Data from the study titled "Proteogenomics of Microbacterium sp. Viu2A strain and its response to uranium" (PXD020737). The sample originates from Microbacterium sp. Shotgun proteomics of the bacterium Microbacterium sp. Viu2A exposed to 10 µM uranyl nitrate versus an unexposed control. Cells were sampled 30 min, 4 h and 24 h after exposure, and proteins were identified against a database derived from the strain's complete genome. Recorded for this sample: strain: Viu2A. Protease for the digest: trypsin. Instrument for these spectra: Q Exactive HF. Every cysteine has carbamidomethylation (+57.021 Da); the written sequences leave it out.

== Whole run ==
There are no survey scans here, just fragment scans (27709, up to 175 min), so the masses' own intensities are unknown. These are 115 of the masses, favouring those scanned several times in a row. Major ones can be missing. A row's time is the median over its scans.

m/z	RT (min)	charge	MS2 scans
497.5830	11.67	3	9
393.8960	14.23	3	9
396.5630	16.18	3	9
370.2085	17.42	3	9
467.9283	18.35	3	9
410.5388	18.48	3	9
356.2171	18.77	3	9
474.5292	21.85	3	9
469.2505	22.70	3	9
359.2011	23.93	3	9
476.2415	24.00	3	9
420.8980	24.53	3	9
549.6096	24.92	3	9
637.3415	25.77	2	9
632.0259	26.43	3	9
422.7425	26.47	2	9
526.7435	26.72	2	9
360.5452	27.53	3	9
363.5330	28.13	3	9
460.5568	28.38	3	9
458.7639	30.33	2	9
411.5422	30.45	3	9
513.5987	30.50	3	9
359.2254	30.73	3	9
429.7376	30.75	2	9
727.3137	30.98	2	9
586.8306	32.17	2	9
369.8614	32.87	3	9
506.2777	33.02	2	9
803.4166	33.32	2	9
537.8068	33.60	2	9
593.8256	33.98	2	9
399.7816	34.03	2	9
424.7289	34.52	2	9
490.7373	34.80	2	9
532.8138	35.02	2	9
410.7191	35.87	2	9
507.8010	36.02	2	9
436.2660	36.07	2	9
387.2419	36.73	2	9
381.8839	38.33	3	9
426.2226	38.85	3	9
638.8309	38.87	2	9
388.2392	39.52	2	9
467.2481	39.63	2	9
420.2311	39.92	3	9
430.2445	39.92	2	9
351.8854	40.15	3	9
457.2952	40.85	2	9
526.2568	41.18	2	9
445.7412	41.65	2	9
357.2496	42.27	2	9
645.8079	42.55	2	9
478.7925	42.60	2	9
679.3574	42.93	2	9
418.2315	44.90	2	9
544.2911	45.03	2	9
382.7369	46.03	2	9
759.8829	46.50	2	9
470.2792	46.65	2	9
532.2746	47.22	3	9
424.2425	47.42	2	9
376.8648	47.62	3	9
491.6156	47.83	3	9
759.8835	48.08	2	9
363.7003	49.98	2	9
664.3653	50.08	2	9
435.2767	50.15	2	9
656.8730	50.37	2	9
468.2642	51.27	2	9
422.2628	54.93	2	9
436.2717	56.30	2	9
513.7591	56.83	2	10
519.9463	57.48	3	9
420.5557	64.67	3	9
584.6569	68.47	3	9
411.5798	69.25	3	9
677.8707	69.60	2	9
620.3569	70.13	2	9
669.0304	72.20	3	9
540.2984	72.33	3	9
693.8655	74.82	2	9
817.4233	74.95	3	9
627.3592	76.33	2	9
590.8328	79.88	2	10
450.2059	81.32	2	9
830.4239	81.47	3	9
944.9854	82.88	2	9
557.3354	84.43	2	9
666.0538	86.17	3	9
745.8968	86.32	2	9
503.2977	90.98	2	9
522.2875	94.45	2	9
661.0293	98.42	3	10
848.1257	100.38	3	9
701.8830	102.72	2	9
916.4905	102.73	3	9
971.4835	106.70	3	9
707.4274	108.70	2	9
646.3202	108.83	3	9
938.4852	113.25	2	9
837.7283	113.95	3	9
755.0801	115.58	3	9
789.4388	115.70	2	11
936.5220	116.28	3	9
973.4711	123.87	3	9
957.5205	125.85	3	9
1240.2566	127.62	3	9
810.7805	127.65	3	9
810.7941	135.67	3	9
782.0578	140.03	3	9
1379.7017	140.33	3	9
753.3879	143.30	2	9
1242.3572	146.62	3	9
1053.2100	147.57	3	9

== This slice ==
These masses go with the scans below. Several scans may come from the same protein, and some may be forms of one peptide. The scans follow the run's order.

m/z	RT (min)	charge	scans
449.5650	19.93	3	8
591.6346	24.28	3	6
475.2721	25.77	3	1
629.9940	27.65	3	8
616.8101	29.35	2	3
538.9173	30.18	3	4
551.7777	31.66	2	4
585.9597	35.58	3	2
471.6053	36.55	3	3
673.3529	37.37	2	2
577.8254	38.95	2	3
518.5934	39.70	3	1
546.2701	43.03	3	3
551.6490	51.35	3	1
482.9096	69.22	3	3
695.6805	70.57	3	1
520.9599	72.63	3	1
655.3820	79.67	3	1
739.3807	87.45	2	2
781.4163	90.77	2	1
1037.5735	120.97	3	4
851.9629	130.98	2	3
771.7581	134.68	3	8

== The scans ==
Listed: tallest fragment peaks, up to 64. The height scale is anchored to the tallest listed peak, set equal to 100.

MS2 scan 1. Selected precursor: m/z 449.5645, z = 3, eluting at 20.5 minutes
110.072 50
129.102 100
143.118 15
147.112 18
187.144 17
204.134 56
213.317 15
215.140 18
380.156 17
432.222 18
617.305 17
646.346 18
Top candidate: LTDNEKLEAEGK (90%)
Protein: CsbD family protein (NMQ05_15320, A0ACD4B4J5, Microbacterium maritypicum)
Ions assigned:
| m/z | ion |
|---|---|
| 147.11 | y1 |
| 204.13 | y2 |
| 646.35 | y6 |
| 617.31 | y11^2 |
| 215.14 | b2 |
| 129.10 | y1-H2O |
| 187.14 | a2 |

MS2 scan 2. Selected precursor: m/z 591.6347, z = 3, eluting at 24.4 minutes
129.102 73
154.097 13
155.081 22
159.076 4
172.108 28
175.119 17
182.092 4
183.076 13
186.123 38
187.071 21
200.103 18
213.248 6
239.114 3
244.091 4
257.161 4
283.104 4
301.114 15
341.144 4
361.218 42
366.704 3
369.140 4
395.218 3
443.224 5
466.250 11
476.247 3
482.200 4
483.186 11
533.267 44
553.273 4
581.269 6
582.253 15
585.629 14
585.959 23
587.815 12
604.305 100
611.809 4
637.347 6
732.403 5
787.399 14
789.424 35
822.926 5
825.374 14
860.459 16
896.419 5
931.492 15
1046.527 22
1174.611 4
Top candidate: QAGENVKDAAGKAGDSVR (99%)
Protein: CsbD family protein (NMQ05_15320, A0ACD4B4J5, Microbacterium maritypicum)
Ions assigned:
| m/z | ion |
|---|---|
| 175.12 | y1 |
| 361.22 | y3 |
| 476.25 | y4 |
| 533.27 | y5 |
| 604.31 | y6 |
| 732.40 | y7 |
| 366.70 | y7^2 |
| 789.42 | y8 |
| 395.22 | y8^2 |
| 860.46 | y9 |
| 931.49 | y10 |
| 466.25 | y10^2 |
| 1046.53 | y11 |
| 1174.61 | y12 |
| 587.82 | y12^2 |
| 637.35 | y13^2 |
| 787.40 | y16^2 |
| 822.93 | y17^2 |
| 200.10 | b2 |
| 257.16 | y2-NH3 |
| 182.09 | b2-H2O |
| 183.08 | b2-NH3 |
| 239.11 | b3-H2O |
| 369.14 | b4-NH3 |
| 482.20 | b5-H2O |
| 483.19 | b5-NH3 |
| 581.27 | b6-H2O |
| 582.25 | b6-NH3 |
| 825.37 | b8-NH3 |
| 896.42 | b9-NH3 |
| 611.81 | b13-H2O^2 |
| 172.11 | a2 |
| 585.63 | prec-H2O^3 |
| 585.96 | prec-NH3^3 |
| 159.08 | int(GE-CO) |
| 186.12 | int(GK) |
| 187.07 | int(GE) |
| 244.09 | int(EN) |
| 283.10 | int(GEN-H2O) |
| 301.11 | int(GEN) |

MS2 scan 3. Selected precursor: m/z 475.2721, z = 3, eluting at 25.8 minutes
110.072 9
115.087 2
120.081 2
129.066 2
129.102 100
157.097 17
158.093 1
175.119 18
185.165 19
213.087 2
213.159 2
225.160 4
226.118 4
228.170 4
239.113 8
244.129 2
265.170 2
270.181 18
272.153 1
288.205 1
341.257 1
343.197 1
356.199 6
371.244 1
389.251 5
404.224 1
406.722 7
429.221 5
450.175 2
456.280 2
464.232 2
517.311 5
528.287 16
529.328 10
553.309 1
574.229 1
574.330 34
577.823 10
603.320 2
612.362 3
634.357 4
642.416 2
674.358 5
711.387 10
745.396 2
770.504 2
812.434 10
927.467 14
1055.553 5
Top candidate: GVLVKDTHGQTIR (99%)
Protein: ornithine aminotransferase (rocD, A0A4Y4BBV9, Microbacterium maritypicum)
Ions assigned:
| m/z | ion |
|---|---|
| 175.12 | y1 |
| 288.21 | y2 |
| 389.25 | y3 |
| 517.31 | y4 |
| 574.33 | y5 |
| 711.39 | y6 |
| 356.20 | y6^2 |
| 812.43 | y7 |
| 406.72 | y7^2 |
| 927.47 | y8 |
| 464.23 | y8^2 |
| 1055.55 | y9 |
| 528.29 | y9^2 |
| 577.82 | y10^2 |
| 634.36 | y11^2 |
| 157.10 | b2 |
| 270.18 | b3 |
| 612.36 | b6 |
| 158.09 | y1-NH3 |
| 371.24 | y3-H2O |
| 129.10 | a2 |
| 185.17 | int(VL-CO) |
| 213.16 | int(VL) |
| 228.17 | int(VK) |
| 239.11 | int(TH) |
| 244.13 | int(KD) |
| 341.26 | int(LVK) |
| 343.20 | int(VKD) |
| 456.28 | int(LVKD) |
| 110.07 | immonium H |

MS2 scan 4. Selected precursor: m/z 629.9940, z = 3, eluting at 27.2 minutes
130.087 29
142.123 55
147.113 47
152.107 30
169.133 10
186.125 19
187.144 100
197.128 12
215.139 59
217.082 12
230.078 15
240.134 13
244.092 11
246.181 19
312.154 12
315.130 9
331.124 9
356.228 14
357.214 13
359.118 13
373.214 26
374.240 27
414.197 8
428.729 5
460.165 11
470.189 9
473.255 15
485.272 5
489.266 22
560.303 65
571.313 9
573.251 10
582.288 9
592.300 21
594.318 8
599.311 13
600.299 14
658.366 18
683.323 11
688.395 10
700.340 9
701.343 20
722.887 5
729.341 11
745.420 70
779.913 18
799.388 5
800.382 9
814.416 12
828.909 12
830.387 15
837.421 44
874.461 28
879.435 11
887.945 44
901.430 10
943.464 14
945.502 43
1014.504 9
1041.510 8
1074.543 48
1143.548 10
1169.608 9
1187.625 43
Compared with scan 1, this peptide measures about 541.29 Da heavier. Recurring here: that scan's b2 and y1. Moved by the same mass, divided by the ion's charge: that scan's y2 to 745.42 (y7 here), y6 to 1187.63 (y11 here), y11^2 to 887.95 (y16^2 here).
Top candidate: LTDNEKLEAEGKADQVK (99%)
Protein: CsbD family protein (NMQ05_15320, A0ACD4B4J5, Microbacterium maritypicum)
Ions assigned:
| m/z | ion |
|---|---|
| 147.11 | y1 |
| 246.18 | y2 |
| 374.24 | y3 |
| 489.27 | y4 |
| 560.30 | y5 |
| 688.40 | y6 |
| 745.42 | y7 |
| 373.21 | y7^2 |
| 874.46 | y8 |
| 945.50 | y9 |
| 473.26 | y9^2 |
| 1074.54 | y10 |
| 1187.63 | y11 |
| 594.32 | y11^2 |
| 658.37 | y12^2 |
| 722.89 | y13^2 |
| 779.91 | y14^2 |
| 837.42 | y15^2 |
| 887.95 | y16^2 |
| 592.30 | y16^3 |
| 215.14 | b2 |
| 573.25 | b5 |
| 701.34 | b6 |
| 943.46 | b8 |
| 1014.50 | b9 |
| 1143.55 | b10 |
| 130.09 | y1-NH3 |
| 356.23 | y3-H2O |
| 357.21 | y3-NH3 |
| 428.73 | y8-H2O^2 |
| 1169.61 | y11-H2O |
| 828.91 | y15-NH3^2 |
| 879.44 | y16-NH3^2 |
| 197.13 | b2-H2O |
| 312.15 | b3-H2O |
| 187.14 | a2 |
| 186.13 | int(GK) |
| 217.08 | int(TD) |
| 230.08 | int(DN) |
| 244.09 | int(NE) |
| 315.13 | int(ADQ) |
| 331.12 | int(TDN) |
| 359.12 | int(DNE) |
| 414.20 | int(ADQV) |
| 460.17 | int(TDNE) |
| 485.27 | int(NEKL) |

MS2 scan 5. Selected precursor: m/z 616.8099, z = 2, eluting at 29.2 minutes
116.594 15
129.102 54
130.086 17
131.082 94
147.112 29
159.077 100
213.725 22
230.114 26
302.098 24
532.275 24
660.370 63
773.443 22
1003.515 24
Top candidate: SAADDIKNAAEK (99%)
Protein: CsbD family protein (NMQ05_15320, A0ACD4B4J5, Microbacterium maritypicum)
Ions assigned:
| m/z | ion |
|---|---|
| 147.11 | y1 |
| 532.28 | y5 |
| 660.37 | y6 |
| 773.44 | y7 |
| 1003.52 | y9 |
| 159.08 | b2 |
| 230.11 | b3 |
| 129.10 | y1-H2O |
| 130.09 | y1-NH3 |
| 131.08 | a2 |
| 302.10 | int(ADD) |

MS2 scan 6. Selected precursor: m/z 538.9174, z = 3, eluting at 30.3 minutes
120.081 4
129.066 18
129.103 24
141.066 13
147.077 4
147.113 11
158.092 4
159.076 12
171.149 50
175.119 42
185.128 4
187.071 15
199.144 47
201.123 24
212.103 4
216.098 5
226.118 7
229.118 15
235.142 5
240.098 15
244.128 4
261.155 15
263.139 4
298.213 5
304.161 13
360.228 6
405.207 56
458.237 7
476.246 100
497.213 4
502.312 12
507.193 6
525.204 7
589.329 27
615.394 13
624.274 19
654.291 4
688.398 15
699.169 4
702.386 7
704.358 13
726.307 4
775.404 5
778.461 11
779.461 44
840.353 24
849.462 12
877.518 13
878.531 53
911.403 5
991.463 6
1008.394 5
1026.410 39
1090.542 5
Top candidate: ADNSHVTDADLATER (99%)
Protein: Histidinol-phosphatase (F6W70_07110, A0AAD3ZZW1, Microbacterium maritypicum)
Ions assigned:
| m/z | ion |
|---|---|
| 175.12 | y1 |
| 304.16 | y2 |
| 405.21 | y3 |
| 476.25 | y4 |
| 589.33 | y5 |
| 704.36 | y6 |
| 775.40 | y7 |
| 991.46 | y9 |
| 1090.54 | y10 |
| 187.07 | b2 |
| 525.20 | b5 |
| 624.27 | b6 |
| 840.35 | b8 |
| 1026.41 | b10 |
| 158.09 | y1-NH3 |
| 458.24 | y4-H2O |
| 507.19 | b5-H2O |
| 1008.39 | b10-H2O |
| 159.08 | a2 |
| 497.21 | a5 |
| 185.13 | int(LA) |
| 201.12 | int(VT) |
| 229.12 | int(DL) |
Further peaks fit a co-eluting peptide: VVVYIAQKR, 2+, precursor 538.33. Ions: b2 199.14, b3 298.21, y4 502.31, y5 615.39, y6 778.46

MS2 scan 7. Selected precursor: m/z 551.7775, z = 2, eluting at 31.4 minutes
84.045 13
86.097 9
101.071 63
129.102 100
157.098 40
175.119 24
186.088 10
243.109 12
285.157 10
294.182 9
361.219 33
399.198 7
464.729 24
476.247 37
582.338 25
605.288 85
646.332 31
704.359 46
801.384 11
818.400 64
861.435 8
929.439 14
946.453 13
Top candidate: GVQNVEDSVR (99%)
Protein: Alpha-hydroxy-acid oxidizing protein (NMQ05_13940, A0ACD4B3F7, Microbacterium maritypicum)
Ions assigned:
| m/z | ion |
|---|---|
| 175.12 | y1 |
| 361.22 | y3 |
| 476.25 | y4 |
| 605.29 | y5 |
| 704.36 | y6 |
| 818.40 | y7 |
| 946.45 | y8 |
| 157.10 | b2 |
| 285.16 | b3 |
| 399.20 | b4 |
| 929.44 | y8-NH3 |
| 464.73 | y8-H2O^2 |
| 129.10 | a2 |
| 243.11 | int(QN) |
| 84.05 | immonium E-H2O |
| 101.07 | immonium Q |

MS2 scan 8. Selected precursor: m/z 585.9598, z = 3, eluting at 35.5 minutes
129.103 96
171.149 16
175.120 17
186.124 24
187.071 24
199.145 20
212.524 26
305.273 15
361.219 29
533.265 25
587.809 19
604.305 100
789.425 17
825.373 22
Against scan 2, this peptide measures about 17.02 Da lighter. Recurring here: that scan's y1, y3, y5, y6, y8 and y12^2.
Top candidate: (-17.03)-QAGENVKDAAGKAGDSVR (90%)
Protein: CsbD family protein (NMQ05_15320, A0ACD4B4J5, Microbacterium maritypicum)
Ions assigned:
| m/z | ion |
|---|---|
| 175.12 | y1 |
| 361.22 | y3 |
| 533.27 | y5 |
| 604.31 | y6 |
| 789.43 | y8 |
| 587.81 | y12^2 |
| 825.37 | b8 |
| 186.12 | int(GK) |
| 187.07 | int(GE) |

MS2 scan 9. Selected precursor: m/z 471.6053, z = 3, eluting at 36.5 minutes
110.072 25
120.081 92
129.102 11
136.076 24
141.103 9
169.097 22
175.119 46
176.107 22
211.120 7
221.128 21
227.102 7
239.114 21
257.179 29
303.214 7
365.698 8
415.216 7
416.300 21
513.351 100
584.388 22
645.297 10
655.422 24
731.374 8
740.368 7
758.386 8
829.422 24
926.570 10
Top candidate: FTTHTGIAAPLKR (99%)
Protein: 3-isopropylmalate dehydratase small subunit (leuD, A0ACD4B1Q0, Microbacterium maritypicum)
Ions assigned:
| m/z | ion |
|---|---|
| 175.12 | y1 |
| 303.21 | y2 |
| 416.30 | y3 |
| 513.35 | y4 |
| 257.18 | y4^2 |
| 584.39 | y5 |
| 655.42 | y6 |
| 926.57 | y9 |
| 645.30 | b6 |
| 758.39 | b7 |
| 829.42 | b8 |
| 415.22 | b8^2 |
| 740.37 | b7-H2O |
| 221.13 | a2 |
| 141.10 | int(AP-CO) |
| 169.10 | int(AP) |
| 211.12 | int(TH-CO) |
| 239.11 | int(TH) |
| 110.07 | immonium H |
| 120.08 | immonium F |

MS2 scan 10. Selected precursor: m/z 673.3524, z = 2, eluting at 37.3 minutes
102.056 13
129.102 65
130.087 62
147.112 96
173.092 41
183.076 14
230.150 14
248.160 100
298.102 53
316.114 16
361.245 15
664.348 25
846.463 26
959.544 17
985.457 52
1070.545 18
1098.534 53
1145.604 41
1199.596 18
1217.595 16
Top candidate: EADAIAREELTK (99%)
Protein: Glutamine-hydrolyzing GMP synthase (guaA, A0ACD4B9A3, Microbacterium maritypicum)
Ions assigned:
| m/z | ion |
|---|---|
| 147.11 | y1 |
| 248.16 | y2 |
| 361.25 | y3 |
| 846.46 | y7 |
| 959.54 | y8 |
| 1145.60 | y10 |
| 316.11 | b3 |
| 985.46 | b9 |
| 1098.53 | b10 |
| 1199.60 | b11 |
| 129.10 | y1-H2O |
| 130.09 | y1-NH3 |
| 230.15 | y2-H2O |
| 183.08 | b2-H2O |
| 298.10 | b3-H2O |
| 102.06 | a1 |
| 173.09 | a2 |
| 1070.55 | a10 |
| 664.35 | prec-H2O^2 |

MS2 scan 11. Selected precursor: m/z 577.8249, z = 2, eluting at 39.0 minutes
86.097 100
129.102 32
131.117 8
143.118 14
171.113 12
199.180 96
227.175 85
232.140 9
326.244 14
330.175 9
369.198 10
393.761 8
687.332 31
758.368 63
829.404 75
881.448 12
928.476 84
Top candidate: IIVAAGNFHGR (99%)
Protein: ornithine aminotransferase (rocD, A0A4Y4BBV9, Microbacterium maritypicum)
Ions assigned:
| m/z | ion |
|---|---|
| 232.14 | y2 |
| 369.20 | y3 |
| 687.33 | y6 |
| 758.37 | y7 |
| 829.40 | y8 |
| 928.48 | y9 |
| 227.18 | b2 |
| 326.24 | b3 |
| 199.18 | a2 |
| 143.12 | int(VA-CO) |
| 171.11 | int(VA) |
| 86.10 | immonium L/I |

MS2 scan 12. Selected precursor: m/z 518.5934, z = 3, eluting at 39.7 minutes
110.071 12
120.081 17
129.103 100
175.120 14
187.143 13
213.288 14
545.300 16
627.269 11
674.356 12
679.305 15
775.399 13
Top candidate: GSDKYQVTEELQR picked at isotope +1 (90%)
Protein: Magnesium transport protein CorA (corA, A0AAJ5VAY1, Microbacterium maritypicum)
Ions assigned:
| m/z | ion |
|---|---|
| 175.12 | y1 |
| 545.30 | y4 |
| 674.36 | y5 |
| 775.40 | y6 |
| 679.31 | b6 |

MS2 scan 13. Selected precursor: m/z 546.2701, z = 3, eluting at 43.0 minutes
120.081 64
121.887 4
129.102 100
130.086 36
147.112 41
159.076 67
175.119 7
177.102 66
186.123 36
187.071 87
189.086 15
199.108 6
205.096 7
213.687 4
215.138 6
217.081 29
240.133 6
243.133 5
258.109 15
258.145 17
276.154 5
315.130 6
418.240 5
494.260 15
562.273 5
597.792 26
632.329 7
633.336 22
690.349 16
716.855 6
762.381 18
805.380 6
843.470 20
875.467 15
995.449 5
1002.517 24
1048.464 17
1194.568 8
Top candidate: DAAGKAGDSVRDAFEK (99%)
Protein: CsbD family protein (NMQ05_15320, A0ACD4B4J5, Microbacterium maritypicum)
Ions assigned:
| m/z | ion |
|---|---|
| 147.11 | y1 |
| 276.15 | y2 |
| 494.26 | y4 |
| 562.27 | y10^2 |
| 1194.57 | y11 |
| 597.79 | y11^2 |
| 690.35 | y13^2 |
| 187.07 | b2 |
| 258.11 | b3 |
| 315.13 | b4 |
| 129.10 | y1-H2O |
| 130.09 | y1-NH3 |
| 258.15 | y2-H2O |
| 716.86 | y14-H2O^2 |
| 159.08 | a2 |
| 186.12 | int(GK) |
| 120.08 | immonium F |

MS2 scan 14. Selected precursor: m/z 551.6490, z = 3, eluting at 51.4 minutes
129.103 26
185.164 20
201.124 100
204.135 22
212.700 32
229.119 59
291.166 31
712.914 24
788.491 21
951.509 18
Top candidate: VELSNGHKVLATISGK (90%)
Protein: Translation initiation factor IF-1 (infA, A0ACD4B4R9, Microbacterium maritypicum)
Ions assigned:
| m/z | ion |
|---|---|
| 204.14 | y2 |
| 291.17 | y3 |
| 788.49 | y8 |
| 712.91 | y14^2 |
| 229.12 | b2 |
| 129.10 | y1-H2O |
| 201.12 | a2 |

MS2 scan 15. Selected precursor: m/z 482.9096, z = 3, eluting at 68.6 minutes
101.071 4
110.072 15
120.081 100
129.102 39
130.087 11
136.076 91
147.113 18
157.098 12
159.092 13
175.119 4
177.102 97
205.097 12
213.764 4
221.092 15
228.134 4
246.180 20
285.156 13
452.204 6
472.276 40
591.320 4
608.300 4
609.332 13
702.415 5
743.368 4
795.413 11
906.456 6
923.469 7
Top candidate: GFYGVQWHPEVK (99%)
Protein: Glutamine-hydrolyzing GMP synthase (guaA, A0ACD4B9A3, Microbacterium maritypicum)
Ions assigned:
| m/z | ion |
|---|---|
| 147.11 | y1 |
| 246.18 | y2 |
| 472.28 | y4 |
| 609.33 | y5 |
| 795.41 | y6 |
| 923.47 | y7 |
| 205.10 | b2 |
| 129.10 | y1-H2O |
| 130.09 | y1-NH3 |
| 591.32 | y5-H2O |
| 177.10 | a2 |
| 157.10 | int(GV) |
| 221.09 | int(YG) |
| 228.13 | int(VQ) |
| 285.16 | int(GVQ) |
| 452.20 | int(QWH) |
| 101.07 | immonium Q |
| 110.07 | immonium H |
| 120.08 | immonium F |
| 136.08 | immonium Y |
| 159.09 | immonium W |

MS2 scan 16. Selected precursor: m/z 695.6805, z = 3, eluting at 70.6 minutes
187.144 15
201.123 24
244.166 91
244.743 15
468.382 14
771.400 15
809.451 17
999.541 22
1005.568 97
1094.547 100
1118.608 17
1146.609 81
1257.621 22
Top candidate: TVIDDWLRVVDEADPDAR (60%)
Protein: Zinc finger CGNR domain-containing protein (RSA3_06520, A0A147F9I5, Microbacterium testaceum), if the peptide is right
Ions assigned:
| m/z | ion |
|---|---|
| 771.40 | y13^2 |
| 201.12 | b2 |
| 999.54 | b8 |

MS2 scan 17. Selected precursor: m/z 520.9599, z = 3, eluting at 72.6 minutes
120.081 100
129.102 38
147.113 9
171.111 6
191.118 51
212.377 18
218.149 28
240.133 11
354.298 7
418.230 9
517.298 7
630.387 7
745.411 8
Top candidate: AFEKVQLDLVAEAK (90%)
Protein: Glutamine-hydrolyzing GMP synthase (guaA, A0ACD4B9A3, Microbacterium maritypicum)
Ions assigned:
| m/z | ion |
|---|---|
| 147.11 | y1 |
| 218.15 | y2 |
| 418.23 | y4 |
| 517.30 | y5 |
| 630.39 | y6 |
| 745.41 | y7 |
| 129.10 | y1-H2O |
| 191.12 | a2 |
| 171.11 | int(VA) |
| 120.08 | immonium F |

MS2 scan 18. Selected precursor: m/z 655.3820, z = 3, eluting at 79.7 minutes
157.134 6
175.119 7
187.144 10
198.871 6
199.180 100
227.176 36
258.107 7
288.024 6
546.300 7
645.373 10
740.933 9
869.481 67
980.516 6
Top candidate: LIAGEVPARDIAIVGQSVR (90%)
Protein: General stress protein 17M-like domain-containing protein (PWF71_10960, A0AAJ5SK05, Microbacterium maritypicum)
Ions assigned:
| m/z | ion |
|---|---|
| 175.12 | y1 |
| 546.30 | y5 |
| 645.37 | y6 |
| 740.93 | y14^2 |
| 869.48 | y17^2 |
| 227.18 | b2 |
| 199.18 | a2 |
| 258.11 | int(AGE) |

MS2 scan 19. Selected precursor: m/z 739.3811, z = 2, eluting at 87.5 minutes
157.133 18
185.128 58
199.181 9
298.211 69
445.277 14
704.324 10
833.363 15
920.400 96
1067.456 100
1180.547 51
Top candidate: IAILFSEEDDVAR (99%)
Protein: PTS sugar transporter subunit IIA (NMQ05_06300, A0ACD4B9W2, Microbacterium maritypicum)
Ions assigned:
| m/z | ion |
|---|---|
| 704.32 | y6 |
| 833.36 | y7 |
| 920.40 | y8 |
| 1067.46 | y9 |
| 1180.55 | y10 |
| 185.13 | b2 |
| 298.21 | b3 |
| 157.13 | a2 |
| 445.28 | int(AILF) |

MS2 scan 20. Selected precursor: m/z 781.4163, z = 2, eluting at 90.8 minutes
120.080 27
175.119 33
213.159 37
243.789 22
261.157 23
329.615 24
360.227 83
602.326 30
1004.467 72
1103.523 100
Top candidate: VLFVVTDADIGGAER (90%)
Protein: Glycosyltransferase (PWF71_10720, A0AAJ5SHE8, Microbacterium maritypicum)
Ions assigned:
| m/z | ion |
|---|---|
| 175.12 | y1 |
| 602.33 | y6 |
| 1004.47 | y10 |
| 1103.52 | y11 |
| 213.16 | b2 |
| 360.23 | b3 |
| 261.16 | int(LF) |
| 120.08 | immonium F |

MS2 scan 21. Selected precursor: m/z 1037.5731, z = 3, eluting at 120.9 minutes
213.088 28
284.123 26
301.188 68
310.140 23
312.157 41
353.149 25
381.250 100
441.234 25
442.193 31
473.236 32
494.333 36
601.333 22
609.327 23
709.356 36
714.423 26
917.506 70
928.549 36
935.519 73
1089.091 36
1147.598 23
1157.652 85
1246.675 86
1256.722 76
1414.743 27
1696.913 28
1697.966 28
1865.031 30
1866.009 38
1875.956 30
Top candidate: APDGTPGIIIPDVPAPTEIVTQTLIKGDGPK (90%)
Protein: Uncharacterized protein (NMQ05_09175, A0ACD4BBW7, Microbacterium maritypicum)
Ions assigned:
| m/z | ion |
|---|---|
| 301.19 | y3 |
| 473.24 | y5 |
| 601.33 | y6 |
| 714.42 | y7 |
| 928.55 | y9 |
| 1157.65 | y11 |
| 1256.72 | y12 |
| 1865.03 | y18 |
| 284.12 | b3 |
| 442.19 | b5 |
| 709.36 | b8 |
| 935.52 | b10 |
| 1147.60 | b12 |
| 1246.68 | b13 |
| 1414.74 | b15 |
| 917.51 | b10-H2O |
| 213.09 | int(PD) |
| 312.16 | int(PDV) |
| 381.25 | int(PGII) |
| 441.23 | int(PTEI) |
| 494.33 | int(PGIII) |
| 609.33 | int(PAPTEI) |

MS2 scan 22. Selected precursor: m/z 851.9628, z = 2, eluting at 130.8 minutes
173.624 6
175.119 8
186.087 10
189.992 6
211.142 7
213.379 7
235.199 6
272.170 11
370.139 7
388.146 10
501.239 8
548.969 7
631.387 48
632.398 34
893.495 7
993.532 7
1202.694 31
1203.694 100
Top candidate: GQSDIPLVFDPFLVR (90%)
Protein: Histidine--tRNA ligase (hisS, A0A4Y4BCP7, Microbacterium maritypicum)
Ions assigned:
| m/z | ion |
|---|---|
| 175.12 | y1 |
| 631.39 | y5 |
| 893.50 | y7 |
| 1202.69 | y10 |
| 186.09 | b2 |
| 388.15 | b4 |
| 370.14 | b4-H2O |
| 211.14 | int(IP) |

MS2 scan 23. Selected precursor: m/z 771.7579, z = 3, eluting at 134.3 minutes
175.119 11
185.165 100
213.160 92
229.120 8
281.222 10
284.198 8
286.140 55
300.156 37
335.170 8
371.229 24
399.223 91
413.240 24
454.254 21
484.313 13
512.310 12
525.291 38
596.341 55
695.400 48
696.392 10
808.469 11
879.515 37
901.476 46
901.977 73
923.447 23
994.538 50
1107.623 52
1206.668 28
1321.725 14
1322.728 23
Top candidate: not identified

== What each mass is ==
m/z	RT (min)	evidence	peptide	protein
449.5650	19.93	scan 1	LTDNEKLEAEGK	CsbD family protein (A0ACD4B4J5)
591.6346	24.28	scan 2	QAGENVKDAAGKAGDSVR	CsbD family protein (A0ACD4B4J5)
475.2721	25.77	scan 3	GVLVKDTHGQTIR	rocD
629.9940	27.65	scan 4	LTDNEKLEAEGKADQVK	CsbD family protein (A0ACD4B4J5)
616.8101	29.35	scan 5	SAADDIKNAAEK	CsbD family protein (A0ACD4B4J5)
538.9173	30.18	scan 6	ADNSHVTDADLATER	Histidinol-phosphatase (A0AAD3ZZW1)
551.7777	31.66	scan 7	GVQNVEDSVR	Alpha-hydroxy-acid oxidizing protein (A0ACD4B3F7)
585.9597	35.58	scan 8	(-17.03)-QAGENVKDAAGKAGDSVR	CsbD family protein (A0ACD4B4J5)
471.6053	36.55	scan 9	FTTHTGIAAPLKR	leuD
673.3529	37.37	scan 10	EADAIAREELTK	guaA
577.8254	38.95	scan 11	IIVAAGNFHGR	rocD
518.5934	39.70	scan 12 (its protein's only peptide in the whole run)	GSDKYQVTEELQR picked at isotope +1	corA (rests on one peptide)
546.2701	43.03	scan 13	DAAGKAGDSVRDAFEK	CsbD family protein (A0ACD4B4J5)
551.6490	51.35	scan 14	VELSNGHKVLATISGK	infA
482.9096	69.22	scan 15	GFYGVQWHPEVK	guaA
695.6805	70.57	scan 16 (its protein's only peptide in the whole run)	TVIDDWLRVVDEADPDAR (uncertain)	Zinc finger CGNR domain-containing protein (A0A147F9I5), if the peptide is right (rests on one peptide)
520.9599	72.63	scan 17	AFEKVQLDLVAEAK	guaA
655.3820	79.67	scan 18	LIAGEVPARDIAIVGQSVR	General stress protein 17M-like domain-containing protein (A0AAJ5SK05)
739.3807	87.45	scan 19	IAILFSEEDDVAR	PTS sugar transporter subunit IIA (A0ACD4B9W2)
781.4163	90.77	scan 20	VLFVVTDADIGGAER	Glycosyltransferase (A0AAJ5SHE8)
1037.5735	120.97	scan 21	APDGTPGIIIPDVPAPTEIVTQTLIKGDGPK	Uncharacterized protein (A0ACD4BBW7)
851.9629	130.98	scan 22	GQSDIPLVFDPFLVR	hisS
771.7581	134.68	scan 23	not assigned	-

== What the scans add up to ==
- Scans 1, 2, 4, 5, 8 and 13: 5 peptides of CsbD family protein (NMQ05_15320, A0ACD4B4J5, Microbacterium maritypicum). These scans cover residues 2-13, 25-41 and 46-68 of its 68 residues.
- Scans 3 and 11: 2 peptides of ornithine aminotransferase (rocD, A0A4Y4BBV9, Microbacterium maritypicum). These scans cover residues 135-145 and 364-376 of its 401 residues.
- Scans 10, 15 and 17: 3 peptides of Glutamine-hydrolyzing GMP synthase (guaA, A0ACD4B9A3, Microbacterium maritypicum). These scans cover residues 169-180, 313-326 and 428-439 of its 528 residues.